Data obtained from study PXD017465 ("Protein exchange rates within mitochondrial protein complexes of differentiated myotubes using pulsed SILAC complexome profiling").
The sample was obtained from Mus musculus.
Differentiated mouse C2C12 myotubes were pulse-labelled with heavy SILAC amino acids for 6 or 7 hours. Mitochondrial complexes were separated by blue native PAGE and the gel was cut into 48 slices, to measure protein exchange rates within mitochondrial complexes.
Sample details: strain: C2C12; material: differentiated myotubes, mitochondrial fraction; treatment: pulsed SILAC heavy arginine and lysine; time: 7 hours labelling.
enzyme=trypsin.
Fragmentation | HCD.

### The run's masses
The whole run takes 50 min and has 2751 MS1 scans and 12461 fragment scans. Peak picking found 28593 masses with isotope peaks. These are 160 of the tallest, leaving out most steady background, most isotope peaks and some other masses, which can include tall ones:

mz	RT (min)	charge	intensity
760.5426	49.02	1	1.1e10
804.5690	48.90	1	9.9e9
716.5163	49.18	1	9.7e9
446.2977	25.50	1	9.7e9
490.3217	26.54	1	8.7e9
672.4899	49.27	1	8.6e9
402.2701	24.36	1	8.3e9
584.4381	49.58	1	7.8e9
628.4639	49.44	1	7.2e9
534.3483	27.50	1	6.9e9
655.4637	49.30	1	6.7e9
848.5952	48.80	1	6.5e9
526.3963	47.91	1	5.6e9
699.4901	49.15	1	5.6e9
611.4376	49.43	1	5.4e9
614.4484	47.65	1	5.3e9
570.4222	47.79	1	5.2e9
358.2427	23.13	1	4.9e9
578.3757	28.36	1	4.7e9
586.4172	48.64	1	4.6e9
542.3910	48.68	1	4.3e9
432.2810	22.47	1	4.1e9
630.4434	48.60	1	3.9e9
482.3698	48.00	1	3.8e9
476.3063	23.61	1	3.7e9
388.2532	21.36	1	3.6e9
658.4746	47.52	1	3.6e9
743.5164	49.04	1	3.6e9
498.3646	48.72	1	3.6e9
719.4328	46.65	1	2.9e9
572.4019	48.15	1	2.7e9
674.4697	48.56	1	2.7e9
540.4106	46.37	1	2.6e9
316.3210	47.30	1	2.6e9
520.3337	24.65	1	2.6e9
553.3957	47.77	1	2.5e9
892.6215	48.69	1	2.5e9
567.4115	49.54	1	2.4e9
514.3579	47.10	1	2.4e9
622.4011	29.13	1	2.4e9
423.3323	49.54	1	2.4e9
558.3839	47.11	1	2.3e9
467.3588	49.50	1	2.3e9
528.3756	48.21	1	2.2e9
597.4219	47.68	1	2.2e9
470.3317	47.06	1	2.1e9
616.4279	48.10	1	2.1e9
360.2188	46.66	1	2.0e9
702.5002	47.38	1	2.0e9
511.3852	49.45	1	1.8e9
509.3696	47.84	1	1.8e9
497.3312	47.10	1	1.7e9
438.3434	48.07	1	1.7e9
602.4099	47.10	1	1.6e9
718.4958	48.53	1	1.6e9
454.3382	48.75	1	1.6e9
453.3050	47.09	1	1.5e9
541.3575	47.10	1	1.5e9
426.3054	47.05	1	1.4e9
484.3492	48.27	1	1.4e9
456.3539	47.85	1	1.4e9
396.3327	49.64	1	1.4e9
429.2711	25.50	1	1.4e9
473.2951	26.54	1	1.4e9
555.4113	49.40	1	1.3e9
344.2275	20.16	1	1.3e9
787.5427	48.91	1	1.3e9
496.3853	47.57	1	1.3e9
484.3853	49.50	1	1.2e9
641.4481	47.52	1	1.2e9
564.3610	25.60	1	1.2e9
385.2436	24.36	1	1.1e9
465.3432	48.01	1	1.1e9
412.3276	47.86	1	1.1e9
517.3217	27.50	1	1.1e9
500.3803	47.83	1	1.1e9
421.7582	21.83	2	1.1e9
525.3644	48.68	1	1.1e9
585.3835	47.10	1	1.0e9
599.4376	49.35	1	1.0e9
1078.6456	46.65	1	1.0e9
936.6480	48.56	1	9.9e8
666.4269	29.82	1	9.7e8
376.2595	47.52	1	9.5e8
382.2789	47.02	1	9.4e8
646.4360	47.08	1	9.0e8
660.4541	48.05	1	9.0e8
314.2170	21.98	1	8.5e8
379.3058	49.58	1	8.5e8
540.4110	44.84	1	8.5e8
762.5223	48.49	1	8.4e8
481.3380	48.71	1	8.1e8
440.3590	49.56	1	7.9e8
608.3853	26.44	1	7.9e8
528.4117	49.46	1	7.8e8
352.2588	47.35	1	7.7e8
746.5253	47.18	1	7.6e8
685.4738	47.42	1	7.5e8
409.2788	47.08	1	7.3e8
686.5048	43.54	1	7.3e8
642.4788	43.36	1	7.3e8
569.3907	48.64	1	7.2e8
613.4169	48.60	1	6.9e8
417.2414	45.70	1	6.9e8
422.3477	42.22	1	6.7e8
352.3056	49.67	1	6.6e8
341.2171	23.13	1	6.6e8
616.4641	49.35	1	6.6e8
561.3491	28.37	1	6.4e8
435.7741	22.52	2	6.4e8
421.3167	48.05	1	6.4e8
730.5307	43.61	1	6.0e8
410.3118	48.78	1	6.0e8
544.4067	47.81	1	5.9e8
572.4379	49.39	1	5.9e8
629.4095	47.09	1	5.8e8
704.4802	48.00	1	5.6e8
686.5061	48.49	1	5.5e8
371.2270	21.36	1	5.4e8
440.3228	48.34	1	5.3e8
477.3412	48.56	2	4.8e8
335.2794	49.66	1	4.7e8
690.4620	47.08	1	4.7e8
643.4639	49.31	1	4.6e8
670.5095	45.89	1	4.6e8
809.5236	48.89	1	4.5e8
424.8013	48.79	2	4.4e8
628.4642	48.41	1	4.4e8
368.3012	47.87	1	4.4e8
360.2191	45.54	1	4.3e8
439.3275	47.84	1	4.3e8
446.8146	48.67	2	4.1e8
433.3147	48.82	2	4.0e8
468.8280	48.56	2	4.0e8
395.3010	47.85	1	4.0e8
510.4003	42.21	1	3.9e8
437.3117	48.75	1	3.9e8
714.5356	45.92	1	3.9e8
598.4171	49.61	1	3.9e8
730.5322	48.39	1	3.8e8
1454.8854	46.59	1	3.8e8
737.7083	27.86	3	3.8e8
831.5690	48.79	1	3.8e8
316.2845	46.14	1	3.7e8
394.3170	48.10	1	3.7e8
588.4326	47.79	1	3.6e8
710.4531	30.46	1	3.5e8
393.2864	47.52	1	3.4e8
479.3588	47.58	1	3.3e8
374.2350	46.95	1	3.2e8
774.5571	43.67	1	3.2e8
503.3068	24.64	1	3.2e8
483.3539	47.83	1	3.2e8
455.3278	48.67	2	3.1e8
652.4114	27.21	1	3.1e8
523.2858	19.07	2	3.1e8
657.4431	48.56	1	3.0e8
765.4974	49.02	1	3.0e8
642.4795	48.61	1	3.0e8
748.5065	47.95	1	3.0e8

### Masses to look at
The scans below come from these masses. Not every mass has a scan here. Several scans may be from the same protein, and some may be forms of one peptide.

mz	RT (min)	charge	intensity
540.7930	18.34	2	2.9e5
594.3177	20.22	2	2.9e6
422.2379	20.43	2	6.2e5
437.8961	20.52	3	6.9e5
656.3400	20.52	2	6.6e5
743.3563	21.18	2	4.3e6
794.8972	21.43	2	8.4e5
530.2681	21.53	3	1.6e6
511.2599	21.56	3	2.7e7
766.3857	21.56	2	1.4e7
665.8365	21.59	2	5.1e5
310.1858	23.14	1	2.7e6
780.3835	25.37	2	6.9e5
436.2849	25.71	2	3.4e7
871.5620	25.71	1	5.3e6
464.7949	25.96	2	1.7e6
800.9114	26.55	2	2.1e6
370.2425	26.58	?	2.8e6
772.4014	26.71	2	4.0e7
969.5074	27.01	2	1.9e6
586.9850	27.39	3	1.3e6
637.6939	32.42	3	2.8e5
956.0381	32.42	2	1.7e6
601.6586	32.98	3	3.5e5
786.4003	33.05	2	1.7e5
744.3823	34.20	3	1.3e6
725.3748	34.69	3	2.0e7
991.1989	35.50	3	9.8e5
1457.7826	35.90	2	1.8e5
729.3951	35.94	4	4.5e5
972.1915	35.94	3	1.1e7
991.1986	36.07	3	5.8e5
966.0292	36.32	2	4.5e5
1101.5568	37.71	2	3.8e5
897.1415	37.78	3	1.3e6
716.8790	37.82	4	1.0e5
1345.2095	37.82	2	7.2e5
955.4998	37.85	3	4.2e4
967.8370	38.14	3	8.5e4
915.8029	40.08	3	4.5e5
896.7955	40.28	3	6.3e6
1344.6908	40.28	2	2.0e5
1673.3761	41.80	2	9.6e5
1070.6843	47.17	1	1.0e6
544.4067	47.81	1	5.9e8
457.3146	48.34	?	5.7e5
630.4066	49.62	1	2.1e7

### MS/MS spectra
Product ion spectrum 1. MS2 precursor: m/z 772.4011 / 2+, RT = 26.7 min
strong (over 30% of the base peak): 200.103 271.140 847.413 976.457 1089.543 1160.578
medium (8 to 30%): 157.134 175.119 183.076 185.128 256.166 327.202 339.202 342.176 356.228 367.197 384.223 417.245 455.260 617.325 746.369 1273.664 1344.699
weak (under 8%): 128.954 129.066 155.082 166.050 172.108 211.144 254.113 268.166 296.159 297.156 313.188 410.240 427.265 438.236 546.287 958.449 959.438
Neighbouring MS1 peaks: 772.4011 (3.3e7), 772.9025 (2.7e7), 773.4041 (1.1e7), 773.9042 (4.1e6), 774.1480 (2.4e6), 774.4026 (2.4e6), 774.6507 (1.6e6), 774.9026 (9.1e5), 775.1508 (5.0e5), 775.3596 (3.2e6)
Annotated peaks: 200.103 b2, 271.140 b3, 1089.543 y9, 1160.578 y10, 976.457 y8, 847.413 y7, 1344.699 y12, 175.119 y1, 183.076 b2-NH3, 617.325 y5, 185.128 int(AL), 1273.664 y11, 256.166 int(ALA), 367.197 b4-NH3, 157.134 int(AL-CO), 417.245 y3, 384.223 b4, 746.369 y6, 455.260 b5, 356.228 a4, 958.449 y8-H2O, 254.113 b3-NH3, 546.287 y4, 427.265 a5, 313.188 int(QAL), 959.438 y8-NH3, 438.236 b5-NH3, 172.108 a2
Candidate sequences: {"AQALAIETEAELER": "99%"}
Protein: Major vault protein (Mvp, Q9EQK5)

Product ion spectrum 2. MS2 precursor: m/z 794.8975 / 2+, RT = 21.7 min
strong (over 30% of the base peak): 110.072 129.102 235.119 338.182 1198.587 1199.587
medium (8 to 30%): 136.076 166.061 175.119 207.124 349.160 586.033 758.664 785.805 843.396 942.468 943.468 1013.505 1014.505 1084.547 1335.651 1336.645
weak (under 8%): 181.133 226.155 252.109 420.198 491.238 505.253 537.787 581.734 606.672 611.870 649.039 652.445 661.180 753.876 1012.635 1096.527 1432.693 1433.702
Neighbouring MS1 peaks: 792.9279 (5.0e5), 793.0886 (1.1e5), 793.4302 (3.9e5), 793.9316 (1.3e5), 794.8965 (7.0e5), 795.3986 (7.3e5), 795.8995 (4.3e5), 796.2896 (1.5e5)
Annotated peaks: 338.182 y2, 235.119 int(PH), 129.102 a1, 1199.587 y10 isotope, 110.072 immonium H, 1198.587 y10, 1084.547 y9, 175.119 y1, 1014.505 y8 isotope, 843.396 y6, 1013.505 y8, 349.160 int(PHN), 136.076 immonium Y, 1335.651 y11, 207.124 int(PH-CO), 942.468 y7, 252.109 int(HN), 420.198 int(PHNA), 1433.702 y12 isotope, 491.238 int(PHNAA), 1432.693 y12, 226.155 a2, 505.253 b4
Candidate sequences: {"[Carbamidomethyl]-VPHNAAVQVYDYR": "80%"}
Protein: Major vault protein (Mvp, Q9EQK5), if the peptide is right

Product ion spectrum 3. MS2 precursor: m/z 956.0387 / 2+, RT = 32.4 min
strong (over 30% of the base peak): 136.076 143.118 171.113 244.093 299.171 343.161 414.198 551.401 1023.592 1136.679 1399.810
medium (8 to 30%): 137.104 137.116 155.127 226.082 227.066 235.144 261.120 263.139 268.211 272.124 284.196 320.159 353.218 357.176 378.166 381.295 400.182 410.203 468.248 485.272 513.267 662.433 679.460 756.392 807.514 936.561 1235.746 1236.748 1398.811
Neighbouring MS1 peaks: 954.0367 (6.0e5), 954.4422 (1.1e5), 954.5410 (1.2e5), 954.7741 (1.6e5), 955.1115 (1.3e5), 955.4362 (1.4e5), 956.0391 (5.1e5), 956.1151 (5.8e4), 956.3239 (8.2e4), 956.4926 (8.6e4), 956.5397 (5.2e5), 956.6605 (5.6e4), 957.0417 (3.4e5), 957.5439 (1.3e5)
Annotated peaks: 244.093 int(QD), 143.118 a2, 1023.592 y9, 1136.679 y10, 414.198 b4, 1399.810 y12 isotope, 551.401 y5, 299.171 b3, 136.076 immonium Y, 171.113 b2, 343.161 int(QDV), 1398.811 y12, 1236.748 y11 isotope, 381.295 y3, 1235.746 y11, 155.127 y1, 268.211 y2, 263.139 int(VY), 513.267 b5, 679.460 y6, 485.272 a5, 378.166 int(DVY), 284.196 int(GLL), 936.561 y8, 807.514 y7, 137.116 y1-H2O, 235.144 int(VY-CO), 662.433 y6-NH3, 357.176 int(IQD)
Candidate sequences: {"GIQDVYVLSEQQGLLLK[Label:13C(6)15N(2)]": "99%"}
Protein: Major vault protein (Mvp, Q9EQK5)

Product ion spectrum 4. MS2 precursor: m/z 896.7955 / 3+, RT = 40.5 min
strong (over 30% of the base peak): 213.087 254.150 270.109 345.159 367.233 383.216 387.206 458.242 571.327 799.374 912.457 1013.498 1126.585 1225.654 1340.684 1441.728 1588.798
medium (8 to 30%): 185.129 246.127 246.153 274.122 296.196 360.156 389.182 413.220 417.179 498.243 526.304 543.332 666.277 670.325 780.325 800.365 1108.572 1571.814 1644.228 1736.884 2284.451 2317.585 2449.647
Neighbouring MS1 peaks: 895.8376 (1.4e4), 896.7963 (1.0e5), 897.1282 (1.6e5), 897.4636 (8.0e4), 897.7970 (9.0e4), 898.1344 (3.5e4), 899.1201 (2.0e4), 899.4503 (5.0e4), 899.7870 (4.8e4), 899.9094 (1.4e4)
Annotated peaks: 1013.498 y9, 345.159 b3, 1126.585 y10, 383.216 y3, 1441.728 y13, 387.206 int(LC[Carbamidomethyl]L), 458.242 b4, 270.109 int(GPD), 912.457 y8, 799.374 y7, 213.087 int(PD), 1340.684 y12, 1225.654 y11, 571.327 b5, 1588.798 y14, 246.127 int(LC[Carbamidomethyl]-CO), 185.129 b2, 274.122 int(LC[Carbamidomethyl]), 360.156 int(PDF), 670.325 y6, 543.332 a5, 498.243 y4, 1108.572 y10-H2O, 246.153 y2, 417.179 int(GPDF)
Candidate sequences: {"ALC[Carbamidomethyl]LLLGPDFFTDVITIETADHAR": "99%"}
Protein: Major vault protein (Mvp, Q9EQK5)

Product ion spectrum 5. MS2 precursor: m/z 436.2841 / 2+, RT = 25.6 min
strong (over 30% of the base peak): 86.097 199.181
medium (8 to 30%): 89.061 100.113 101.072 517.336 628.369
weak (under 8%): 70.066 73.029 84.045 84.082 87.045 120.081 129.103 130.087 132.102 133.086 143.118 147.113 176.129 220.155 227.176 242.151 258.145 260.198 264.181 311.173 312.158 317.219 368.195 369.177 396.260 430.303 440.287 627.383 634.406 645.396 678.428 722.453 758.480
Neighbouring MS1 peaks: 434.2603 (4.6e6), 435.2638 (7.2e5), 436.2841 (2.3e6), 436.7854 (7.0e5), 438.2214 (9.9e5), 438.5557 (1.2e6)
Annotated peaks: 86.097 immonium L/I, 199.181 a2, 628.369 y6-NH3, 101.072 immonium Q, 517.336 y5, 317.219 y3, 645.396 y6, 147.113 y1, 129.103 y1-H2O, 227.176 b2, 130.087 y1-NH3, 430.303 y4, 84.082 immonium K-NH3, 258.145 int(SLG), 627.383 y6-H2O, 758.480 y7, 84.045 immonium Q-NH3, 242.151 int(LQ), 260.198 y2
Candidate sequences: {"LLQSLGLK": "99%"}
Protein: Major vault protein (Mvp, Q9EQK5)

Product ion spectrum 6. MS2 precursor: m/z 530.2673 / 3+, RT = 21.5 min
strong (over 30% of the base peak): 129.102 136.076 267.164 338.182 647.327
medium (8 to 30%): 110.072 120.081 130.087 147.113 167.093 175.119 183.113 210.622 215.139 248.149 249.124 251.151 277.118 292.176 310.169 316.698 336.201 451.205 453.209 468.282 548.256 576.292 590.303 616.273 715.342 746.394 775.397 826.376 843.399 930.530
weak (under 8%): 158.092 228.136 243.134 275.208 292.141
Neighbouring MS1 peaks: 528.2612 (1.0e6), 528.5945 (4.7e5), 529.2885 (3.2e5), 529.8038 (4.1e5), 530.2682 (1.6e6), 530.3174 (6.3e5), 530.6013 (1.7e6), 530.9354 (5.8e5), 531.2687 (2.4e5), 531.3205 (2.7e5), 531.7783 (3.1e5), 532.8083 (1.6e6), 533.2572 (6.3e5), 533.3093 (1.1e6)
Annotated peaks: 338.182 y2, 129.102 a1, 647.327 b6, 136.076 immonium Y, 715.342 y5, 616.273 y4, 175.119 y1, 110.072 immonium H, 453.209 y3, 826.376 y6-NH3, 590.303 int(PHNAAV), 746.394 b7, 843.399 y6, 576.292 b5, 158.092 y1-NH3, 228.136 int(VQ)
Candidate sequences: {"[Carbamidomethyl]-VPHNAAVQVYDYR": "40%", "VPH[Carbamidomethyl]NAAVQVYDYR": "30%"}
Protein: Major vault protein (Mvp, Q9EQK5), if the peptide is right

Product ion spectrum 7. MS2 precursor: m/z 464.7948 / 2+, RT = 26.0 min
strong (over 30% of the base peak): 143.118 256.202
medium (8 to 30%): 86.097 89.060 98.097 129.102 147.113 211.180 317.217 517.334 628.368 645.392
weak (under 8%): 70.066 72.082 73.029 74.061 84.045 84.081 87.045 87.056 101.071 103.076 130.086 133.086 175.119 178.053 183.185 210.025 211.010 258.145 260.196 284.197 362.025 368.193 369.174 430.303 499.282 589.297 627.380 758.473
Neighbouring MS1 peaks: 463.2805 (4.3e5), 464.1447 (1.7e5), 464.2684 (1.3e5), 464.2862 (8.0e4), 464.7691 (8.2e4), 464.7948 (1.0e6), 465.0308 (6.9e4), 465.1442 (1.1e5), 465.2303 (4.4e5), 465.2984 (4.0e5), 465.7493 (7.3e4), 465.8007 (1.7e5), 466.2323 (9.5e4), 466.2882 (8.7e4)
Against scan 5, this peptide measures about 57.02 Da heavier. Shared peaks include that scan's y1, y2, y3, y4, y5, y6 and y7. Moved by the same mass: that scan's b2 to 284.197.
Annotated peaks: 143.118 a1, 256.202 a2, 86.097 immonium L/I, 129.102 y1-H2O, 628.368 y6-NH3, 645.392 y6, 317.217 y3, 147.113 y1, 517.334 y5, 758.473 y7, 84.081 immonium K-NH3, 430.303 y4, 101.071 immonium Q, 130.086 y1-NH3, 627.380 y6-H2O, 260.196 y2, 258.145 int(SLG), 84.045 immonium Q-NH3, 499.282 b4, 284.197 b2
Candidate sequences: {"[Carbamidomethyl]-LLQSLGLK": "90%"}
Protein: Major vault protein (Mvp, Q9EQK5)

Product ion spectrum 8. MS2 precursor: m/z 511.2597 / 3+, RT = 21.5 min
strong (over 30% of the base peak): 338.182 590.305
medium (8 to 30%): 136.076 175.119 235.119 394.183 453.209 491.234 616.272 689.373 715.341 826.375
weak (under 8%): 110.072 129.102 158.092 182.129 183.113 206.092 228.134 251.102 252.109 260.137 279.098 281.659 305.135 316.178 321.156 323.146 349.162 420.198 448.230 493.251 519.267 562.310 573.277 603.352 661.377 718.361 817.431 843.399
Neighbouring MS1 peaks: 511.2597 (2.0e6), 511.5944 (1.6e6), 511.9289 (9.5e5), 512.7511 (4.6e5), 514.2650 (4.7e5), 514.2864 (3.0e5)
Annotated peaks: 338.182 y2, 590.305 b6, 136.076 immonium Y, 616.272 y4, 715.341 y5, 491.234 int(PHNAA), 175.119 y1, 453.209 y3, 689.373 b7, 826.375 y6-NH3, 394.183 int(HNAA), 235.119 int(PH), 321.156 y2-NH3, 110.072 immonium H, 843.399 y6, 817.431 b8, 420.198 int(PHNA), 562.310 a6, 519.267 b5, 252.109 int(HN), 323.146 int(HNA), 228.134 int(VQ), 158.092 y1-NH3, 573.277 b6-NH3, 251.102 int(YD-CO), 349.162 int(PHN), 448.230 b4, 279.098 int(YD), 661.377 a7, 316.178 b3-H2O, 260.137 b5^2+
Candidate sequences: {"VPHNAAVQVYDYR": "99%"}
Protein: Major vault protein (Mvp, Q9EQK5)

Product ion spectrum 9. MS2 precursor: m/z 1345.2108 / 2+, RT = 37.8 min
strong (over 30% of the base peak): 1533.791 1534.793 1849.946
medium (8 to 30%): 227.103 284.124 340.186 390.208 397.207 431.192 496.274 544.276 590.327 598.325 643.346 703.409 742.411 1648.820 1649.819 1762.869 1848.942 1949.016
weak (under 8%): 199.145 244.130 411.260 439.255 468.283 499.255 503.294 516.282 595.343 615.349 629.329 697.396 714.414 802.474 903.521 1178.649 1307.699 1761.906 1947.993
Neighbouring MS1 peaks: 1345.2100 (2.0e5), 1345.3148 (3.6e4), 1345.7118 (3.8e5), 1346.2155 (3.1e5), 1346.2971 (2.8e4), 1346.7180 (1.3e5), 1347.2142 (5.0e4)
Annotated peaks: 1534.793 y14 isotope, 1533.791 y14, 1849.946 y17 isotope, 340.186 int(PEL), 703.409 y7, 284.124 int(GPE), 1649.819 y15 isotope, 590.327 y6, 1848.942 y17, 390.208 y4, 431.192 int(FGPE), 742.411 b7, 1648.820 y15, 397.207 int(GPEL), 503.294 y5, 903.521 y9, 1178.649 y11, 1761.906 y16, 1947.993 y18, 439.255 int(PELV), 714.414 a7, 629.329 b6, 802.474 y8, 1307.699 y12, 199.145 b2
Candidate sequences: {"VVFGPELVSLDPEEQFTVLSLSAGR": "99%"}
Protein: Major vault protein (Mvp, Q9EQK5)

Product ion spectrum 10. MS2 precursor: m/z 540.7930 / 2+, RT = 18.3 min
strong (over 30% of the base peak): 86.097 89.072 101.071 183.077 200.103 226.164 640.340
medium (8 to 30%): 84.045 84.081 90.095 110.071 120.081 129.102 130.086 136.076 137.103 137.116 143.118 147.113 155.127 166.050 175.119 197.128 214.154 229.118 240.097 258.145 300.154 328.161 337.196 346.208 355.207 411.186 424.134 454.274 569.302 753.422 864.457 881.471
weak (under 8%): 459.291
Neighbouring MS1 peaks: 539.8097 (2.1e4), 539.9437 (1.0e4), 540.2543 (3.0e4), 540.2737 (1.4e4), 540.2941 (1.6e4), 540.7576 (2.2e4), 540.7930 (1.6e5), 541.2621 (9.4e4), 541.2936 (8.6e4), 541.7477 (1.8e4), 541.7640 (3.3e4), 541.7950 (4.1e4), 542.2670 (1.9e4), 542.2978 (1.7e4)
Annotated peaks: 200.103 b2, 183.077 b2-NH3, 226.164 y2, 86.097 immonium L/I, 101.071 immonium Q, 640.340 y6, 454.274 y4, 137.116 y1-H2O, 84.045 immonium E-H2O, 337.196 y3-H2O, 155.127 y1, 864.457 y8-NH3, 753.422 y7, 355.207 y3, 328.161 b3, 569.302 y5, 300.154 int(LAD), 229.118 int(VE)
Candidate sequences: {"AQQLADVEAK[Label:13C(6)15N(2)]": "99%"}
Protein: Major vault protein (Mvp, Q9EQK5)

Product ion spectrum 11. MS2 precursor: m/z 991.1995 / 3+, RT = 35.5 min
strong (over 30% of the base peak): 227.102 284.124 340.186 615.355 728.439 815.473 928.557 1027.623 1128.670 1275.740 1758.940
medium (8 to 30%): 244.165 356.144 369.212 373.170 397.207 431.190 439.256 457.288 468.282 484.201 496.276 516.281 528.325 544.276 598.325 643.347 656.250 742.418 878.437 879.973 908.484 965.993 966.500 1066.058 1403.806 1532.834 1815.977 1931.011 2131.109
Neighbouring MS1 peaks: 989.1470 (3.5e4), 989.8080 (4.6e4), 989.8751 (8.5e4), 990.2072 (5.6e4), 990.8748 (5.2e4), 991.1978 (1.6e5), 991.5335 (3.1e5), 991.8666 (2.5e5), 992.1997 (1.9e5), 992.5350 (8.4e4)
Compared with scan 9, the neutral mass is about 282.17 Da heavier. Recurring here: scan 9's b7. Moved by the same mass: scan 9's y15 to 1931.011 (y17 here), y17 to 2131.109 (y19 here).
Annotated peaks: 815.473 y8, 928.557 y9, 615.355 y6, 227.102 int(PE), 340.186 int(PEL), 1128.670 y11, 284.124 int(GPE), 1758.940 y16, 1275.740 y12, 1027.623 y10, 728.439 y7, 879.973 y16^2+, 356.144 int(PEE), 1403.806 y13, 484.201 int(PEEQ), 397.207 int(GPEL), 528.325 y5, 598.325 y6-NH3, 966.500 y17^2+ isotope, 431.190 int(FGPE), 742.418 b7, 1532.834 y14, 457.288 y4, 1066.058 y19^2+, 439.256 int(PELV), 244.165 y2, 373.170 int(SLD[Carbamidomethyl]), 1931.011 y17, 965.993 y17^2+, 2131.109 y19
Candidate sequences: {"VVFGPELVSLD[Carbamidomethyl]PEEQFTVLSLSAGRPK": "70%", "VVFGPELVSLDPE[Carbamidomethyl]EQFTVLSLSAGRPK": "5%"}
Protein: Major vault protein (Mvp, Q9EQK5), if the peptide is right

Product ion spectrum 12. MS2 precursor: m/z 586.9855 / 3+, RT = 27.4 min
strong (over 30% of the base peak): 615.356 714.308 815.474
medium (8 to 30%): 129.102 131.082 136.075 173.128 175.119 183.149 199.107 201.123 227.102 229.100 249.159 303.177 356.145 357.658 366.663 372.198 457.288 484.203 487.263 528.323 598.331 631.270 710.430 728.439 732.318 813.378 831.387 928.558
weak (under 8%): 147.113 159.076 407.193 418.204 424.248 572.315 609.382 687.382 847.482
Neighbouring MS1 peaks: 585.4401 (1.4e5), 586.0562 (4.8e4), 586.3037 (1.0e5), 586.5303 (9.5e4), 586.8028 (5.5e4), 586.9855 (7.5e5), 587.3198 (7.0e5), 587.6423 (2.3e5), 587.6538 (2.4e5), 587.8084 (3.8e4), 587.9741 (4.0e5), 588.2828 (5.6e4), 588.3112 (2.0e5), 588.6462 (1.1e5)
Annotated peaks: 615.356 y6, 815.474 y8, 714.308 b6-H2O, 528.323 y5, 484.203 b4, 728.439 y7, 928.558 y9, 173.128 int(TV-CO), 457.288 y4, 356.145 b3, 732.318 b6, 813.378 b7-H2O, 631.270 b5, 227.102 b2, 201.123 int(TV), 129.102 y1-H2O, 372.198 int(SAGR), 199.107 a2, 710.430 y7-H2O, 831.387 b7, 598.331 y6-NH3, 131.082 int(SA-CO), 159.076 int(SA), 147.113 y1
Candidate sequences: {"PEEQFTVLSLSAGRPK": "99%"}
Protein: Major vault protein (Mvp, Q9EQK5)

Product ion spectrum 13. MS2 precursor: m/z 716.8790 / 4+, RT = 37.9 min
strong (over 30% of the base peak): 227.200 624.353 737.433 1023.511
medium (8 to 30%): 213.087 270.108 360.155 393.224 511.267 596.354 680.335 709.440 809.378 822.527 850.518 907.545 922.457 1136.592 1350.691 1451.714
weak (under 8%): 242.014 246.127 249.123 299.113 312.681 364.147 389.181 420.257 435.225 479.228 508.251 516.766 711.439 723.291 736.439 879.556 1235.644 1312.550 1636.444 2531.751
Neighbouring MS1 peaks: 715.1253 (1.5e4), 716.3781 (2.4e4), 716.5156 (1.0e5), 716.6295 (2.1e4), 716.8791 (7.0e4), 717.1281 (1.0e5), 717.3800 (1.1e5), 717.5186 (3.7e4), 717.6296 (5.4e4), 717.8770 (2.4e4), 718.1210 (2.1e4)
Annotated peaks: 737.433 b6, 1023.511 y9, 624.353 b5, 393.224 y3, 809.378 y7, 709.440 a6, 511.267 b4, 850.518 b7, 680.335 y6, 596.354 a5, 213.087 int(PD), 270.108 int(GPD), 922.457 y8, 1136.592 y10, 907.545 b8, 822.527 a7, 360.155 int(PDF), 1350.691 y12, 249.123 int(FT), 312.681 b5^2+, 508.251 y4
Candidate sequences: {"R[Label:13C(6)15N(4)]ALC[Carbamidomethyl]LLLGPDFFTDVITIETADHAR[Label:13C(6)15N(4)]": "99%"}
Protein: Major vault protein (Mvp, Q9EQK5)

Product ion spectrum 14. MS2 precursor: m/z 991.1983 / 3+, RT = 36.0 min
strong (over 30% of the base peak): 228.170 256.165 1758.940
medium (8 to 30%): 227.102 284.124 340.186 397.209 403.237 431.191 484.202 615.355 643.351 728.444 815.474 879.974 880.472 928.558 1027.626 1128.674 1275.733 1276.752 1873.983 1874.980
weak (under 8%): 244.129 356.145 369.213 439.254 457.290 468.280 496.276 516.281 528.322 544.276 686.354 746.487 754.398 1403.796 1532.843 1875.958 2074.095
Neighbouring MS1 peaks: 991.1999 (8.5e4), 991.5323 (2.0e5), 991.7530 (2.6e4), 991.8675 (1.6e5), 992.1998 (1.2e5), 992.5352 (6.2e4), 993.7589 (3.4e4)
Relative to scan 12, the neutral mass is about 1212.64 Da heavier. Shared peaks include scan 12's y4, y5, y6, y7, y8 and y9.
Annotated peaks: 228.170 a2, 256.165 b2, 1758.940 y16, 815.474 y8, 615.355 y6, 227.102 int(PE), 928.558 y9, 340.186 int(PEL), 880.472 y16^2+ isotope, 1128.674 y11, 284.124 int(GPE), 879.974 y16^2+, 1275.733 y12, 1027.626 y10, 1874.980 y17 isotope, 728.444 y7, 431.191 int(FGPE), 484.202 int(PEEQ), 397.209 int(GPEL), 1873.983 y17, 403.237 b3, 2074.095 y19, 1403.796 y13, 356.145 int(PEE), 1532.843 y14, 457.290 y4, 439.254 int(PELV), 528.322 y5, 686.354 b6
Candidate sequences: {"[Carbamidomethyl]-VVFGPELVSLDPEEQFTVLSLSAGRPK": "70%"}
Protein: Major vault protein (Mvp, Q9EQK5), if the peptide is right

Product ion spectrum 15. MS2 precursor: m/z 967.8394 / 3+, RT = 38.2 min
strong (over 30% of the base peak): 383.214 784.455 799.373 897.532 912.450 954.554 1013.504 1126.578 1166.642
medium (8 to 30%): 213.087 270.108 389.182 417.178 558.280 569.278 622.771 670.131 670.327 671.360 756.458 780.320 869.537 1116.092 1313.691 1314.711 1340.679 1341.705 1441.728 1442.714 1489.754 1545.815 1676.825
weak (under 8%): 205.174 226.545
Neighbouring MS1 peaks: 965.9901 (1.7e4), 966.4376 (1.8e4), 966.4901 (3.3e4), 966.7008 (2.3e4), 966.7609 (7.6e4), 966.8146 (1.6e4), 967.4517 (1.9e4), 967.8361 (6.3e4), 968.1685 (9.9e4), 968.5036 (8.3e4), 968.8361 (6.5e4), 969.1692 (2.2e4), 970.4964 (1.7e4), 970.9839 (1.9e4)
Relative to scan 4, the neutral mass is about 213.13 Da heavier. The peaks in common include scan 4's y3, y6, y7, y8, y9, y10, y12 and y13. Shifted by that mass: that scan's b3 to 558.280 (b4 here), b4 to 671.360 (b5 here), b5 to 784.455 (b6 here).
Annotated peaks: 897.532 b7, 1013.504 y9, 784.455 b6, 954.554 b8, 1126.578 y10, 799.373 y7, 383.214 y3, 1166.642 b10, 912.450 y8, 1441.728 y13, 270.108 int(GPD), 670.327 y6, 1313.691 b11, 671.360 b5, 869.537 a7, 213.087 int(PD), 1340.679 y12, 756.458 a6, 1676.825 b14, 569.278 y5, 558.280 b4, 417.178 int(GPDF), 1116.092 y20^2+
Candidate sequences: {"[Carbamidomethyl]-RALC[Carbamidomethyl]LLLGPDFFTDVITIETADHAR": "65%"}
Protein: Major vault protein (Mvp, Q9EQK5), if the peptide is right

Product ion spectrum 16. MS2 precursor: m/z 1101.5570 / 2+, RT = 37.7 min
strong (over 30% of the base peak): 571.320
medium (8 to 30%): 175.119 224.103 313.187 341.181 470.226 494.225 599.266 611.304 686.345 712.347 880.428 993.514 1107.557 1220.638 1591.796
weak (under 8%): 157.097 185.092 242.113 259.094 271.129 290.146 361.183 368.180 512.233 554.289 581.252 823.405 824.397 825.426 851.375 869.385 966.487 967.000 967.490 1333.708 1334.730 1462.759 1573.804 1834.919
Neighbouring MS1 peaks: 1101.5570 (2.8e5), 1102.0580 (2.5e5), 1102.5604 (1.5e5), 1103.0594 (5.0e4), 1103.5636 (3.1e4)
Annotated peaks: 571.320 y5, 880.428 y8, 224.103 int(PSG-H2O), 1107.557 y10, 599.266 int(PSGVEE), 1220.638 y11, 175.119 y1, 494.225 b5-H2O, 470.226 int(PSGVE), 611.304 b6, 341.181 int(PSGV), 993.514 y9, 1591.796 y14, 686.345 y6, 512.233 b5, 823.405 y7, 242.113 int(PSG), 1333.708 y12, 368.180 b3, 1462.759 y13, 361.183 y3, 185.092 int(PS), 1834.919 y17, 869.385 b8, 290.146 y2, 271.129 b2, 157.097 int(GV), 1573.804 y14-H2O, 966.487 y18^2+, 554.289 y10^2+, 851.375 b8-H2O, 259.094 int(EE)
Candidate sequences: {"[Formyl]-ELPSGVEELLNLGHDPLADR": "90%"}
Protein: Major vault protein (Mvp, Q9EQK5)

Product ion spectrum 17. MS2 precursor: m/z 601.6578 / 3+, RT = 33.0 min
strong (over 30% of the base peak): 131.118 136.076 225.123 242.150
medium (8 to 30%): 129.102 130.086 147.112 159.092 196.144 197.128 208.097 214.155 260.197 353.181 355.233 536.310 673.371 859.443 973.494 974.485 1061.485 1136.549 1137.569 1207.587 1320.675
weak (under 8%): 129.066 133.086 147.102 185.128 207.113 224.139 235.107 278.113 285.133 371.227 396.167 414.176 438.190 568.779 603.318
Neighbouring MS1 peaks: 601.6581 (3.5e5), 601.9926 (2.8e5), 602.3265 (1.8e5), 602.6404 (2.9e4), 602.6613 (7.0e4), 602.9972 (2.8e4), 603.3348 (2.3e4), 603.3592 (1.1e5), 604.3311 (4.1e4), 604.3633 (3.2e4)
Annotated peaks: 242.150 b2, 225.123 b2-NH3, 136.076 immonium Y, 260.197 y2, 536.310 y4, 129.102 y1-H2O, 147.112 y1, 214.155 a2, 673.371 y5, 355.233 b3, 130.086 y1-NH3, 1207.587 y9, 973.494 y7, 1320.675 y10, 859.443 y6, 1136.549 y8, 159.092 immonium W, 396.167 int(HFE-H2O), 207.113 int(AY-CO), 285.133 int(HF), 185.128 int(LA), 371.227 y3-H2O, 438.190 int(NWH), 414.176 int(HFE), 278.113 int(YN), 224.139 b2-H2O, 235.107 int(AY), 568.779 y8^2+
Candidate sequences: {"LQLQLAYNWHFELK": "99%"}
Protein: Major vault protein (Mvp, Q9EQK5)

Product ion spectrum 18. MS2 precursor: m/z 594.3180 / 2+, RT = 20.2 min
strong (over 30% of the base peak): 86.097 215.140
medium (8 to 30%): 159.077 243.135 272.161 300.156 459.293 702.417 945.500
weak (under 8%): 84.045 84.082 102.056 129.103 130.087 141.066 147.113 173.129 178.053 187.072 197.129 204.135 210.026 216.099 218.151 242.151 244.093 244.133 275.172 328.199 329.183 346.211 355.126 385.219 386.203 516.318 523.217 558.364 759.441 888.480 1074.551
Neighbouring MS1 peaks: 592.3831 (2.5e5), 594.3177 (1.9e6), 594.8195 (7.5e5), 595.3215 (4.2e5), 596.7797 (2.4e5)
Annotated peaks: 86.097 immonium L/I, 215.140 a2, 243.135 b2, 159.077 int(EG-CO), 702.417 y7, 945.500 y9, 300.156 b3, 459.293 y4, 272.161 a3, 888.480 y8, 218.151 y2, 129.103 y1-H2O, 102.056 immonium E, 346.211 y3, 84.045 immonium E-H2O, 84.082 immonium K-NH3, 187.072 int(EG), 328.199 y3-H2O, 147.113 y1, 244.093 int(GE[Carbamidomethyl]), 329.183 y3-NH3, 242.151 int(LQ), 1074.551 y10, 216.099 int(GE[Carbamidomethyl]-CO), 130.087 y1-NH3, 558.364 y5
Candidate sequences: {"IEGE[Carbamidomethyl]GSVLQAK": "70%"}
Protein: Major vault protein (Mvp, Q9EQK5), if the peptide is right

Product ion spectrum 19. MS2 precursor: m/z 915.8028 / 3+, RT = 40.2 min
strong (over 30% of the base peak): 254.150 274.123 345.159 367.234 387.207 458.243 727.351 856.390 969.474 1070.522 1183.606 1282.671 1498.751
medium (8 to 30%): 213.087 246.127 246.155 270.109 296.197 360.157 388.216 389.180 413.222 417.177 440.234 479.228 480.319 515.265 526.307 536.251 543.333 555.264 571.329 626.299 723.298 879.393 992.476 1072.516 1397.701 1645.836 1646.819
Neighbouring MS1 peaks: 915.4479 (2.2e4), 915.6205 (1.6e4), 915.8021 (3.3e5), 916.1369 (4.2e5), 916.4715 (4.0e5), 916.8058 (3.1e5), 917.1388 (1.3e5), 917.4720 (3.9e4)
Relative to scan 4, the neutral mass is about 57.02 Da heavier. Shared peaks include that scan's b3, b4, b5 and y2. Shifted by that mass: scan 4's y3 to 440.234, y4 to 555.264, y6 to 727.351, y7 to 856.390, y8 to 969.474.
Annotated peaks: 1070.522 y9, 345.159 b3, 1183.606 y10, 856.390 y7, 458.243 b4, 387.207 int(LC[Carbamidomethyl]L), 1498.751 y13, 969.474 y8, 727.351 y6, 274.123 int(LC[Carbamidomethyl]), 1282.671 y11, 213.087 int(PD), 270.109 int(GPD), 1397.701 y12, 246.127 int(LC[Carbamidomethyl]-CO), 571.329 b5, 360.157 int(PDF), 417.177 int(GPDF), 723.298 int(PDFFTD), 543.333 a5, 626.299 y5, 555.264 y4, 440.234 y3, 246.155 y2
Candidate sequences: {"ALC[Carbamidomethyl]LLLGPDFFTDVITIETADH[Carbamidomethyl]AR": "65%", "ALC[Carbamidomethyl]LLLGPDFFTDVITIETAD[Carbamidomethyl]HAR": "10%"}
Protein: Major vault protein (Mvp, Q9EQK5), if the peptide is right

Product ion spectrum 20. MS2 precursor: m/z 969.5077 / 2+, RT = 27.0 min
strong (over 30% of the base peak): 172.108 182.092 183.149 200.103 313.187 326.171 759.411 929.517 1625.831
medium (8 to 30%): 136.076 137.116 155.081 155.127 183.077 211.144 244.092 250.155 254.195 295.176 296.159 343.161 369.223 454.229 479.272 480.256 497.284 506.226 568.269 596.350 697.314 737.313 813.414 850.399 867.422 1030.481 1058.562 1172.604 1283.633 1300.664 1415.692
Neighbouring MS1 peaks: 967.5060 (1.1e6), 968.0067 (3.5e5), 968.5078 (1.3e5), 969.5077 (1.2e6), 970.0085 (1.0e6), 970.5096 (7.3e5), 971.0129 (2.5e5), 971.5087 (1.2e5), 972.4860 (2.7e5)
Annotated peaks: 200.103 b2, 313.187 b3, 183.149 int(IP-CO), 759.411 y6, 172.108 a2, 182.092 b2-H2O, 326.171 int(PLD), 929.517 y8, 1625.831 y14, 254.195 y2, 296.159 b3-NH3, 497.284 y4, 596.350 y5, 155.127 y1, 1415.692 y12, 295.176 b3-H2O, 454.229 int(PLDQ), 183.077 b2-NH3, 211.144 int(IP), 1172.604 y10, 244.092 int(DQ), 369.223 y3, 697.314 int(PLDQNE), 813.414 y14^2+, 1058.562 y9, 136.076 immonium Y, 1283.633 y11-NH3, 343.161 int(VQD), 506.226 int(YVQD), 137.116 y1-H2O, 480.256 y4-NH3, 568.269 int(PLDQN), 479.272 y4-H2O, 1300.664 y11
Candidate sequences: {"QAIPLDQNEGIYVQDVK[Label:13C(6)15N(2)]": "99%"}
Protein: Major vault protein (Mvp, Q9EQK5)

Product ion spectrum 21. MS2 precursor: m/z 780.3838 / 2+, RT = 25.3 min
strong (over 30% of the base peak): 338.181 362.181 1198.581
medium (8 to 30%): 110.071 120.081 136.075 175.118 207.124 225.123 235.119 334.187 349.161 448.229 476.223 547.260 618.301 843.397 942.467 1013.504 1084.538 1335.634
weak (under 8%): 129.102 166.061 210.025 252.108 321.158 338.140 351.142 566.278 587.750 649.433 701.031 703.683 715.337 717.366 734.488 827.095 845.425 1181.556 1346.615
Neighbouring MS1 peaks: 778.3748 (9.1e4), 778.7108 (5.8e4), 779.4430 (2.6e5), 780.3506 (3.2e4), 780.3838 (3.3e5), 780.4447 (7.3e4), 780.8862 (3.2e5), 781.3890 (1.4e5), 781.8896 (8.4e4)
Against scan 8, this peptide measures about 28.00 Da heavier. The peaks in common include that scan's y1, y2, y5 and y6. Shifted by that mass: scan 8's b4 to 476.223, b5 to 547.260, b6 to 618.301, b7 to 717.366, b8 to 845.425.
Annotated peaks: 338.181 y2, 1198.581 y10, 362.181 b3, 225.123 b2, 235.119 int(PH), 1084.538 y9, 476.223 b4, 334.187 a3, 1013.504 y8, 547.260 b5, 207.124 int(PH-CO), 942.467 y7, 110.071 immonium H, 175.118 y1, 618.301 b6, 1335.634 y11, 349.161 int(PHN), 136.075 immonium Y, 843.397 y6, 448.229 a4, 717.366 b7, 252.108 int(HN), 1181.556 y10-NH3, 715.337 y5, 845.425 b8, 321.158 y2-NH3
Candidate sequences: {"[Formyl]-VPHNAAVQVYDYR": "90%"}
Protein: Major vault protein (Mvp, Q9EQK5)

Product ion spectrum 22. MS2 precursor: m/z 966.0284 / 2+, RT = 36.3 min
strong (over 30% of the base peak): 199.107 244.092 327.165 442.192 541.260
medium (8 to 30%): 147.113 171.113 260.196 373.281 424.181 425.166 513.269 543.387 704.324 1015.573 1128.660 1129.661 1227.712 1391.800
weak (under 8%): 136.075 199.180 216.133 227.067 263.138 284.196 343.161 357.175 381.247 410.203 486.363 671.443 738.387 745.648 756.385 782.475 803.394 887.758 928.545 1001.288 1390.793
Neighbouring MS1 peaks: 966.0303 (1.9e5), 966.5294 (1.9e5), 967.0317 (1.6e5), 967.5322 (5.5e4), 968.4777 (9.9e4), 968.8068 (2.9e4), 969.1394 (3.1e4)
Annotated peaks: 442.192 b4, 541.260 b5, 244.092 int(QD), 199.107 b2, 327.165 b3, 171.113 a2, 147.113 y1, 1015.573 y9, 1129.661 y10 isotope, 704.324 b6, 260.196 y2, 373.281 y3, 543.387 y5, 1128.660 y10, 513.269 a5, 425.166 b4-NH3, 424.181 b4-H2O, 136.075 immonium Y, 1390.793 y12, 671.443 y6, 782.475 y7-NH3, 486.363 y4, 928.545 y8, 284.196 int(GLL), 803.394 b7, 263.138 int(VY), 343.161 int(QDV), 357.175 int(IQD)
Candidate sequences: {"[Formyl]-GIQDVYVLSEQQGLLLK": "90%"}
Protein: Major vault protein (Mvp, Q9EQK5)

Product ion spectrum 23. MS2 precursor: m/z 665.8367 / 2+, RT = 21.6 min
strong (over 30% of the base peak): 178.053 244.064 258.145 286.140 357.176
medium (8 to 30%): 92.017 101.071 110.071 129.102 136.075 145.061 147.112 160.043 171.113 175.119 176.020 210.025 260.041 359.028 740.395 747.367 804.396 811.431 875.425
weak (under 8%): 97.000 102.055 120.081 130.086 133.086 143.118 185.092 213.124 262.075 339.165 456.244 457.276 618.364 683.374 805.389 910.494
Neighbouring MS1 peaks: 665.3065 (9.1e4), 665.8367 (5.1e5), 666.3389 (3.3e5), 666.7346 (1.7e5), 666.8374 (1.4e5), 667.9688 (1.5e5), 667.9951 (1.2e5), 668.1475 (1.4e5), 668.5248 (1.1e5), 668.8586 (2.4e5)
Annotated peaks: 258.145 a2, 286.140 b2, 357.176 b3, 129.102 y1-H2O, 740.395 y7-CH4SO, 811.431 y8-CH4SO, 804.396 y7, 145.061 a1, 875.425 y8, 147.112 y1, 171.113 int(AV), 747.367 y6, 101.071 immonium Q, 910.494 y9-CH4SO, 130.086 y1-NH3, 339.165 b3-H2O, 683.374 y6-CH4SO, 456.244 b4, 143.118 int(AV-CO), 457.276 y4-CH4SO, 102.055 immonium E
Candidate sequences: {"D[Carbamidomethyl]LAVAGPEM[Oxidation]QVK": "55%", "[Carbamidomethyl]-DLAVAGPEM[Oxidation]QVK": "20%"}
Protein: Major vault protein (Mvp, Q9EQK5), if the peptide is right

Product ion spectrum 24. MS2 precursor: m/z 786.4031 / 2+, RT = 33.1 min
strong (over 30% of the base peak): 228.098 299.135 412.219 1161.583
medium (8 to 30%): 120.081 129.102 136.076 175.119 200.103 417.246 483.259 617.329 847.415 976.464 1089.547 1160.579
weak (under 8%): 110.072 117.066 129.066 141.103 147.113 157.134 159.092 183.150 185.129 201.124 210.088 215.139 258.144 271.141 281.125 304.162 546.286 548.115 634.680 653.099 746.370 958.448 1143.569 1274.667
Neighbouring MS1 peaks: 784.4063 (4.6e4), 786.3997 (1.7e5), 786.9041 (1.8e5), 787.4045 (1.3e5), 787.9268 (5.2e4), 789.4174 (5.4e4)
Relative to scan 1, the neutral mass is about 28.00 Da heavier. Shared peaks include scan 1's y3, y4, y5, y6, y7, y8, y9 and y10. Shifted by that mass: that scan's b3 to 299.135, b4 to 412.219, b5 to 483.259.
Annotated peaks: 299.135 b3, 228.098 b2, 412.219 b4, 1161.583 y10 isotope, 1160.579 y10, 175.119 y1, 976.464 y8, 1089.547 y9, 483.259 b5, 847.415 y7, 617.329 y5, 200.103 a2, 417.246 y3, 746.370 y6, 185.129 int(AL), 958.448 y8-H2O, 157.134 int(AL-CO), 271.141 a3, 210.088 b2-H2O, 304.162 y2, 281.125 b3-H2O, 546.286 y4
Candidate sequences: {"[Formyl]-AQALAIETEAELER": "90%"}
Protein: Major vault protein (Mvp, Q9EQK5)

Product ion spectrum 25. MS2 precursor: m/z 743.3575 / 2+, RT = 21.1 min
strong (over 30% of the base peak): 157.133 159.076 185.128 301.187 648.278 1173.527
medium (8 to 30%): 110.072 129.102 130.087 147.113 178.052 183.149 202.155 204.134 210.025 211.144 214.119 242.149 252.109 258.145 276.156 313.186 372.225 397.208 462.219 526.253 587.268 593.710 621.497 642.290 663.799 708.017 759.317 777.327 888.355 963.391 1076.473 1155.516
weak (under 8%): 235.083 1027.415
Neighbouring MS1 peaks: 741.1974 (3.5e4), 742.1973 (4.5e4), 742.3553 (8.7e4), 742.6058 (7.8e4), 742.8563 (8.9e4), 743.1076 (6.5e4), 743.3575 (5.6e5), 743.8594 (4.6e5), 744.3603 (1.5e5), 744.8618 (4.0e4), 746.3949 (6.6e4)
Annotated peaks: 1173.527 y10, 157.133 a2, 185.128 b2, 648.278 y6, 462.219 y4, 129.102 y1-H2O, 777.327 y7, 963.391 y8, 183.149 int(PL-CO), 147.113 y1, 397.208 int(PLE[Carbamidomethyl]), 642.290 y11-H2O^2+, 313.186 b3, 1076.473 y9, 276.156 y2, 258.145 y2-H2O, 242.149 int(LQ), 526.253 int(PLE[Carbamidomethyl]E), 211.144 int(PL), 587.268 y10^2+, 1155.516 y10-H2O, 759.317 y7-H2O, 130.087 y1-NH3
Candidate sequences: {"ALQPLE[Carbamidomethyl]EGEGEEK": "75%"}
Protein: Major vault protein (Mvp, Q9EQK5), if the peptide is right

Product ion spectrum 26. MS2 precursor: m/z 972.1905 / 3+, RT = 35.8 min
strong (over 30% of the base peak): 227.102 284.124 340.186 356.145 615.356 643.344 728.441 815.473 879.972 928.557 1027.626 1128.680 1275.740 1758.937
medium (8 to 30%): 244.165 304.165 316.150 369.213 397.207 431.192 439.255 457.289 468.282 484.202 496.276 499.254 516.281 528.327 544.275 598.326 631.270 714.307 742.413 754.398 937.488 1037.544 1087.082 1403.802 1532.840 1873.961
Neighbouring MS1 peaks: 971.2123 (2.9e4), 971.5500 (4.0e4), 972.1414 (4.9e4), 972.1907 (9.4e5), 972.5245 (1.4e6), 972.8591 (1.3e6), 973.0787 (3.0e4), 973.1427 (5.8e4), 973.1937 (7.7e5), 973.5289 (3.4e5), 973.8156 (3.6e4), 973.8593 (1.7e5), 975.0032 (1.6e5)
Compared with scan 9, the neutral mass is about 225.14 Da heavier. The peaks in common include that scan's b7. Moved by the same mass: that scan's y4 to 615.356 (y6 here), y5 to 728.441 (y7 here), y6 to 815.473 (y8 here), y7 to 928.557 (y9 here), y8 to 1027.626 (y10 here).
Annotated peaks: 815.473 y8, 928.557 y9, 615.356 y6, 879.972 y16^2+, 227.102 int(PE), 1758.937 y16, 1128.680 y11, 340.186 int(PEL), 1275.740 y12, 1027.626 y10, 284.124 int(GPE), 728.441 y7, 356.145 int(PEE), 484.202 int(PEEQ), 1403.802 y13, 528.327 y5, 1037.544 y19^2+, 397.207 int(GPEL), 431.192 int(FGPE), 457.289 y4, 439.255 int(PELV), 742.413 b7, 598.326 y6-NH3, 244.165 y2, 1873.961 y17, 937.488 y17^2+, 1532.840 y14, 631.270 int(PEEQF), 316.150 int(SLD), 304.165 int(VFG), 1087.082 y20^2+
Candidate sequences: {"VVFGPELVSLDPEEQFTVLSLSAGRPK": "99%"}
Protein: Major vault protein (Mvp, Q9EQK5)

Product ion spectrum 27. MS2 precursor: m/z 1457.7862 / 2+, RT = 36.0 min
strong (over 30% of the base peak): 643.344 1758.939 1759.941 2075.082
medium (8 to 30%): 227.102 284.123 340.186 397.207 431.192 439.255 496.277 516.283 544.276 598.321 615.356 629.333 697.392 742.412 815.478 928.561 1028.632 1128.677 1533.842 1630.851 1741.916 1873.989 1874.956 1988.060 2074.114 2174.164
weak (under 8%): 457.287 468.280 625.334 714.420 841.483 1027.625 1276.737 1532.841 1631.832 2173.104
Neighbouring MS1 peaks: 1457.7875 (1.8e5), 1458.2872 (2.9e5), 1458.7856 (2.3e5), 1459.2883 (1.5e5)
Same neutral mass as scan 26, in a different charge state and at about the same time. Shared peaks include that scan's y6, y8, y9, y10, y11, y14, y16 and y17.
Annotated peaks: 1759.941 y16 isotope, 1758.939 y16, 340.186 int(PEL), 615.356 y6, 815.478 y8, 742.412 b7, 928.561 y9, 2074.114 y19, 1873.989 y17, 284.123 int(GPE), 431.192 int(FGPE), 397.207 int(GPEL), 598.321 y6-NH3, 439.255 int(PELV), 1128.677 y11, 1741.916 y16-NH3, 1028.632 y10 isotope, 1533.842 y14 isotope, 629.333 b6, 457.287 y4, 1027.625 y10, 841.483 b8, 1532.841 y14, 714.420 a7
Candidate sequences: {"VVFGPELVSLDPEEQFTVLSLSAGRPK": "90%"}
Protein: Major vault protein (Mvp, Q9EQK5)

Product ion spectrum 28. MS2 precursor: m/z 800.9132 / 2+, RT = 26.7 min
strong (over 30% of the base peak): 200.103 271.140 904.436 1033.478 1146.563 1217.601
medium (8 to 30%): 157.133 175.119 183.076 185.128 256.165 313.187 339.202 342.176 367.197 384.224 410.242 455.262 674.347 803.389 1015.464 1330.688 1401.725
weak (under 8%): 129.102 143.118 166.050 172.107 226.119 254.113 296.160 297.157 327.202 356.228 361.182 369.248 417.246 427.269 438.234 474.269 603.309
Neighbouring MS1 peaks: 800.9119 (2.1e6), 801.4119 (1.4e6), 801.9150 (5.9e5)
Against scan 1, the neutral mass is about 57.02 Da heavier. The peaks in common include scan 1's b2, b3, b4, b5 and y1. Moved by the same mass: scan 1's y3 to 474.269, y4 to 603.309, y5 to 674.347, y6 to 803.389, y7 to 904.436.
Annotated peaks: 271.140 b3, 200.103 b2, 1033.478 y8, 1217.601 y10, 1146.563 y9, 904.436 y7, 175.119 y1, 183.076 b2-NH3, 256.165 int(ALA), 1401.725 y12, 674.347 y5, 1330.688 y11, 185.128 int(AL), 367.197 b4-NH3, 803.389 y6, 384.224 b4, 157.133 int(AL-CO), 455.262 b5, 1015.464 y8-H2O, 313.187 int(QAL), 603.309 y4, 474.269 y3, 254.113 b3-NH3, 356.228 a4, 427.269 a5, 172.107 a2, 361.182 y2, 438.234 b5-NH3, 369.248 int(ALAI)
Candidate sequences: {"AQALAIETEAELE[Carbamidomethyl]R": "70%", "AQALAIETEAE[Carbamidomethyl]LER": "5%"}
Protein: Major vault protein (Mvp, Q9EQK5), if the peptide is right

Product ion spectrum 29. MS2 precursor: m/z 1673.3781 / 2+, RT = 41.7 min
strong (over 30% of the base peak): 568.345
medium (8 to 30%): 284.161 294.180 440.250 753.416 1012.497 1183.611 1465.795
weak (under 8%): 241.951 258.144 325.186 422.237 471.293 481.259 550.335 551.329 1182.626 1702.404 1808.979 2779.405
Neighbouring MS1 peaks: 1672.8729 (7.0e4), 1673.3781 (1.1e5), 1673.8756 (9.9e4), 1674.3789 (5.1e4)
Annotated peaks: 568.345 y5, 753.416 y7, 284.161 b3-H2O, 1465.795 y15, 294.180 int(PPV), 1012.497 y10, 1182.626 y12, 422.237 int(QPPV), 471.293 y4, 325.186 int(PIN), 551.329 y5-NH3, 258.144 y2-NH3
Candidate sequences: {"STLITDGSSPINLFNTAFGLLGLGSDGQPPVQK isolated at M+1": "60%"}
Protein: Major vault protein (Mvp, Q9EQK5), if the peptide is right

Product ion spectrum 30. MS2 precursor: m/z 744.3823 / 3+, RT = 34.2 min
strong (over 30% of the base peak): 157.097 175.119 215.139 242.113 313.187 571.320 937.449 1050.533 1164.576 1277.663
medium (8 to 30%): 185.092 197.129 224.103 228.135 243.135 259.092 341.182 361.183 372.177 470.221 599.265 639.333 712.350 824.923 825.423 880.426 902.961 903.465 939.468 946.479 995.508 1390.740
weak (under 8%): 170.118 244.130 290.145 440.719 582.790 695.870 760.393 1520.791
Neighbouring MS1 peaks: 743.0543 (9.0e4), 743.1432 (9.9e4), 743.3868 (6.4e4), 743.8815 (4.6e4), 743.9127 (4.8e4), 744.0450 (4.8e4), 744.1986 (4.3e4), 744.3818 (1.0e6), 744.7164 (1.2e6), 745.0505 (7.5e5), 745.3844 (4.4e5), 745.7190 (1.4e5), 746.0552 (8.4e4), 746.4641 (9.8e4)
Annotated peaks: 215.139 a2, 937.449 y8, 571.320 y5, 1164.576 y10, 157.097 int(GV), 175.119 y1, 1050.533 y9, 1277.663 y11, 242.113 int(PSG), 185.092 int(PS), 880.426 y7, 341.182 int(PSGV), 224.103 int(PSG-H2O), 946.479 y17^2+, 825.423 y14^2+ isotope, 259.092 int(EE), 243.135 b2, 712.350 b7, 599.265 int(PSGVEE), 470.221 int(PSGVE), 1390.740 y12, 824.923 y14^2+, 903.465 y16^2+ isotope, 372.177 int(EEL), 639.333 y11^2+, 228.135 int(LN), 361.183 y3, 902.961 y16^2+, 695.870 y12^2+, 440.719 y7^2+, 760.393 y13^2+, 582.790 y10^2+, 244.130 int(SGV), 290.145 y2
Candidate sequences: {"ELPSGVEELLNLGH[Carbamidomethyl]DPLADR": "40%", "ELPSGVEELLNLGHD[Carbamidomethyl]PLADR": "35%"}
Protein: Major vault protein (Mvp, Q9EQK5), if the peptide is right

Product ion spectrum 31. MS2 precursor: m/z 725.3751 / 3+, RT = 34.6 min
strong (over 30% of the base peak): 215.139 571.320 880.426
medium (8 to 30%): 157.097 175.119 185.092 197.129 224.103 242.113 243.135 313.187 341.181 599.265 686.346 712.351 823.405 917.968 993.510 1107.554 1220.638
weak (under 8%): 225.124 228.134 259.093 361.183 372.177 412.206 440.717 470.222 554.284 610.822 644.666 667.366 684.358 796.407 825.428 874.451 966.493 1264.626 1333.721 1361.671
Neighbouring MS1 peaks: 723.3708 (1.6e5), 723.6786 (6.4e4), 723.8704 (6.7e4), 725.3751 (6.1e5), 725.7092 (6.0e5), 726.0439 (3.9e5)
Compared with scan 16, the neutral mass is about 28.00 Da lighter. Recurring here: that scan's y7, y8, y9, y10, y10^2+, y11, y12 and y18^2+. Moved by the same mass: that scan's b2 to 243.135.
Annotated peaks: 571.320 y5, 215.139 a2, 880.426 y8, 1107.554 y10, 175.119 y1, 157.097 int(GV), 686.346 y6, 242.113 int(PSG), 993.510 y9, 1220.638 y11, 185.092 int(PS), 823.405 y7, 224.103 int(PSG-H2O), 341.181 int(PSGV), 712.351 b7, 243.135 b2, 917.968 y17^2+, 599.265 int(PSGVEE), 259.093 int(EE), 874.451 y16^2+, 796.407 y14^2+, 470.222 int(PSGVE), 554.284 y10^2+, 372.177 int(EEL), 1333.721 y12, 667.366 y12^2+, 610.822 y11^2+, 966.493 y18^2+, 412.206 y7^2+, 361.183 y3, 644.666 y18^3+, 228.134 int(LN), 684.358 a7, 225.124 b2-H2O, 440.717 y8^2+
Candidate sequences: {"ELPSGVEELLNLGHDPLADR": "99%"}
Protein: Major vault protein (Mvp, Q9EQK5)

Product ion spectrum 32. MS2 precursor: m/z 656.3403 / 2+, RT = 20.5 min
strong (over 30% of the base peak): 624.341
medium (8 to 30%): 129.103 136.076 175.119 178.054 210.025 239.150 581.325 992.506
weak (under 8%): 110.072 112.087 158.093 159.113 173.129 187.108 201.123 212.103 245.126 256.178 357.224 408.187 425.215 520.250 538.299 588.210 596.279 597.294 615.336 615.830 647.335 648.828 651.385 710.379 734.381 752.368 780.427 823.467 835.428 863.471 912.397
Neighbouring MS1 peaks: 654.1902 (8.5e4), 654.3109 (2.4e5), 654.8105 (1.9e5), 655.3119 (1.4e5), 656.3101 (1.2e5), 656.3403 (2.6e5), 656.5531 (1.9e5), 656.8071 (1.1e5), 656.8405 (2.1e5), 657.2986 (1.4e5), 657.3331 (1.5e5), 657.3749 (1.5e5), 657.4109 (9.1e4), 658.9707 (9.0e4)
Annotated peaks: 624.341 precursor-CH4SO^2+, 175.119 y1, 239.150 b2-NH3, 136.076 immonium Y, 992.506 y8-CH4SO, 651.385 y5, 823.467 b7-CH4SO, 245.126 y2-NH3, 408.187 y3-NH3, 158.093 y1-NH3, 710.379 b6-CH4SO, 112.087 immonium R-NH3, 425.215 y3, 256.178 b2, 538.299 y4, 647.335 precursor-H2O^2+, 780.427 y6, 357.224 a3
Candidate sequences: {"VREM[Oxidation]ELIYSR": "99%"}
Protein: Major vault protein (Mvp, Q9EQK5)

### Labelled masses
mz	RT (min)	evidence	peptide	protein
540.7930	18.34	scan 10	AQQLADVEAK[Label:13C(6)15N(2)]	Mvp
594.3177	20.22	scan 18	IEGE[Carbamidomethyl]GSVLQAK (uncertain)	Mvp, if the peptide is right
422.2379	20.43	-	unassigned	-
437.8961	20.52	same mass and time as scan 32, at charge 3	VREM[Oxidation]ELIYSR	Mvp
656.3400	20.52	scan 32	VREM[Oxidation]ELIYSR	Mvp
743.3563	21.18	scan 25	ALQPLE[Carbamidomethyl]EGEGEEK (uncertain)	Mvp, if the peptide is right
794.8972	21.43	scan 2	[Carbamidomethyl]-VPHNAAVQVYDYR (uncertain)	Mvp, if the peptide is right
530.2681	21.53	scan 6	[Carbamidomethyl]-VPHNAAVQVYDYR (only a guess)	Mvp, if the peptide is right
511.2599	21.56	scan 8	VPHNAAVQVYDYR	Mvp
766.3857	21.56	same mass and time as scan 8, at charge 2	VPHNAAVQVYDYR	Mvp
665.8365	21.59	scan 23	D[Carbamidomethyl]LAVAGPEM[Oxidation]QVK (uncertain)	Mvp, if the peptide is right
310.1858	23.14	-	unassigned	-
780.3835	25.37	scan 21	[Formyl]-VPHNAAVQVYDYR	Mvp
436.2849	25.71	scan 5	LLQSLGLK	Mvp
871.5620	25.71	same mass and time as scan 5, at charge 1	LLQSLGLK	Mvp
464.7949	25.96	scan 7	[Carbamidomethyl]-LLQSLGLK	Mvp
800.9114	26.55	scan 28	AQALAIETEAELE[Carbamidomethyl]R (uncertain)	Mvp, if the peptide is right
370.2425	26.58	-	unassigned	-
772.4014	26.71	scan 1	AQALAIETEAELER	Mvp
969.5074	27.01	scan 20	QAIPLDQNEGIYVQDVK[Label:13C(6)15N(2)]	Mvp
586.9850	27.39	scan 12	PEEQFTVLSLSAGRPK	Mvp
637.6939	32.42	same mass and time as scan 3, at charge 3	GIQDVYVLSEQQGLLLK[Label:13C(6)15N(2)]	Mvp
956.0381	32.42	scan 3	GIQDVYVLSEQQGLLLK[Label:13C(6)15N(2)]	Mvp
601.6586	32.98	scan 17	LQLQLAYNWHFELK	Mvp
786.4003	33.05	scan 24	[Formyl]-AQALAIETEAELER	Mvp
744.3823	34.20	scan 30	ELPSGVEELLNLGH[Carbamidomethyl]DPLADR (only a guess)	Mvp, if the peptide is right
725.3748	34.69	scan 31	ELPSGVEELLNLGHDPLADR	Mvp
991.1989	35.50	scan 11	VVFGPELVSLD[Carbamidomethyl]PEEQFTVLSLSAGRPK (uncertain)	Mvp, if the peptide is right
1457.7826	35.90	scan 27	VVFGPELVSLDPEEQFTVLSLSAGRPK	Mvp
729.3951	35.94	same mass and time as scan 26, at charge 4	VVFGPELVSLDPEEQFTVLSLSAGRPK	Mvp
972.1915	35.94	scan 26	VVFGPELVSLDPEEQFTVLSLSAGRPK	Mvp
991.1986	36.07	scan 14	[Carbamidomethyl]-VVFGPELVSLDPEEQFTVLSLSAGRPK (uncertain)	Mvp, if the peptide is right
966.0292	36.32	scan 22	[Formyl]-GIQDVYVLSEQQGLLLK	Mvp
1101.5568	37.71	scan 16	[Formyl]-ELPSGVEELLNLGHDPLADR	Mvp
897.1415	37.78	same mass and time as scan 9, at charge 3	VVFGPELVSLDPEEQFTVLSLSAGR	Mvp
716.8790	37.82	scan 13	R[Label:13C(6)15N(4)]ALC[Carbamidomethyl]LLLGPDFFTDVITIETADHAR[Label:13C(6)15N(4)]	Mvp
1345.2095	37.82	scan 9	VVFGPELVSLDPEEQFTVLSLSAGR	Mvp
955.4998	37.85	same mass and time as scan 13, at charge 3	R[Label:13C(6)15N(4)]ALC[Carbamidomethyl]LLLGPDFFTDVITIETADHAR[Label:13C(6)15N(4)]	Mvp
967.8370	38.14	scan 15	[Carbamidomethyl]-RALC[Carbamidomethyl]LLLGPDFFTDVITIETADHAR (uncertain)	Mvp, if the peptide is right
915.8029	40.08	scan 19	ALC[Carbamidomethyl]LLLGPDFFTDVITIETADH[Carbamidomethyl]AR (uncertain)	Mvp, if the peptide is right
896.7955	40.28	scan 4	ALC[Carbamidomethyl]LLLGPDFFTDVITIETADHAR	Mvp
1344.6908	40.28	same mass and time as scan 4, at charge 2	ALC[Carbamidomethyl]LLLGPDFFTDVITIETADHAR	Mvp
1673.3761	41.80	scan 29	STLITDGSSPINLFNTAFGLLGLGSDGQPPVQK isolated at M+1 (uncertain)	Mvp, if the peptide is right
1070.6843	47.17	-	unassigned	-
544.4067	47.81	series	likely an ethoxylated polymer, one of a series 44.026 Da apart in neutral mass	-
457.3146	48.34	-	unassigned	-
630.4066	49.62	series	likely an ethoxylated polymer, one of a series 44.026 Da apart in neutral mass	-

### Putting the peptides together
- Scans 1, 3, 4, 5, 7, 8, 9, 10, 12, 13, 16, 17, 20, 21, 22, 24, 26, 27, 31 and 32: 14 peptides of Major vault protein (Mvp, Q9EQK5). These scans cover residues 319-335, 378-394, 418-437, 462-474, 480-506, 512-550, 748-761, 765-774, 784-793 and 821-828 of its 861 residues. Scans 2, 6, 11, 14, 15, 18, 19, 23, 25, 28, 29 and 30 may belong here too.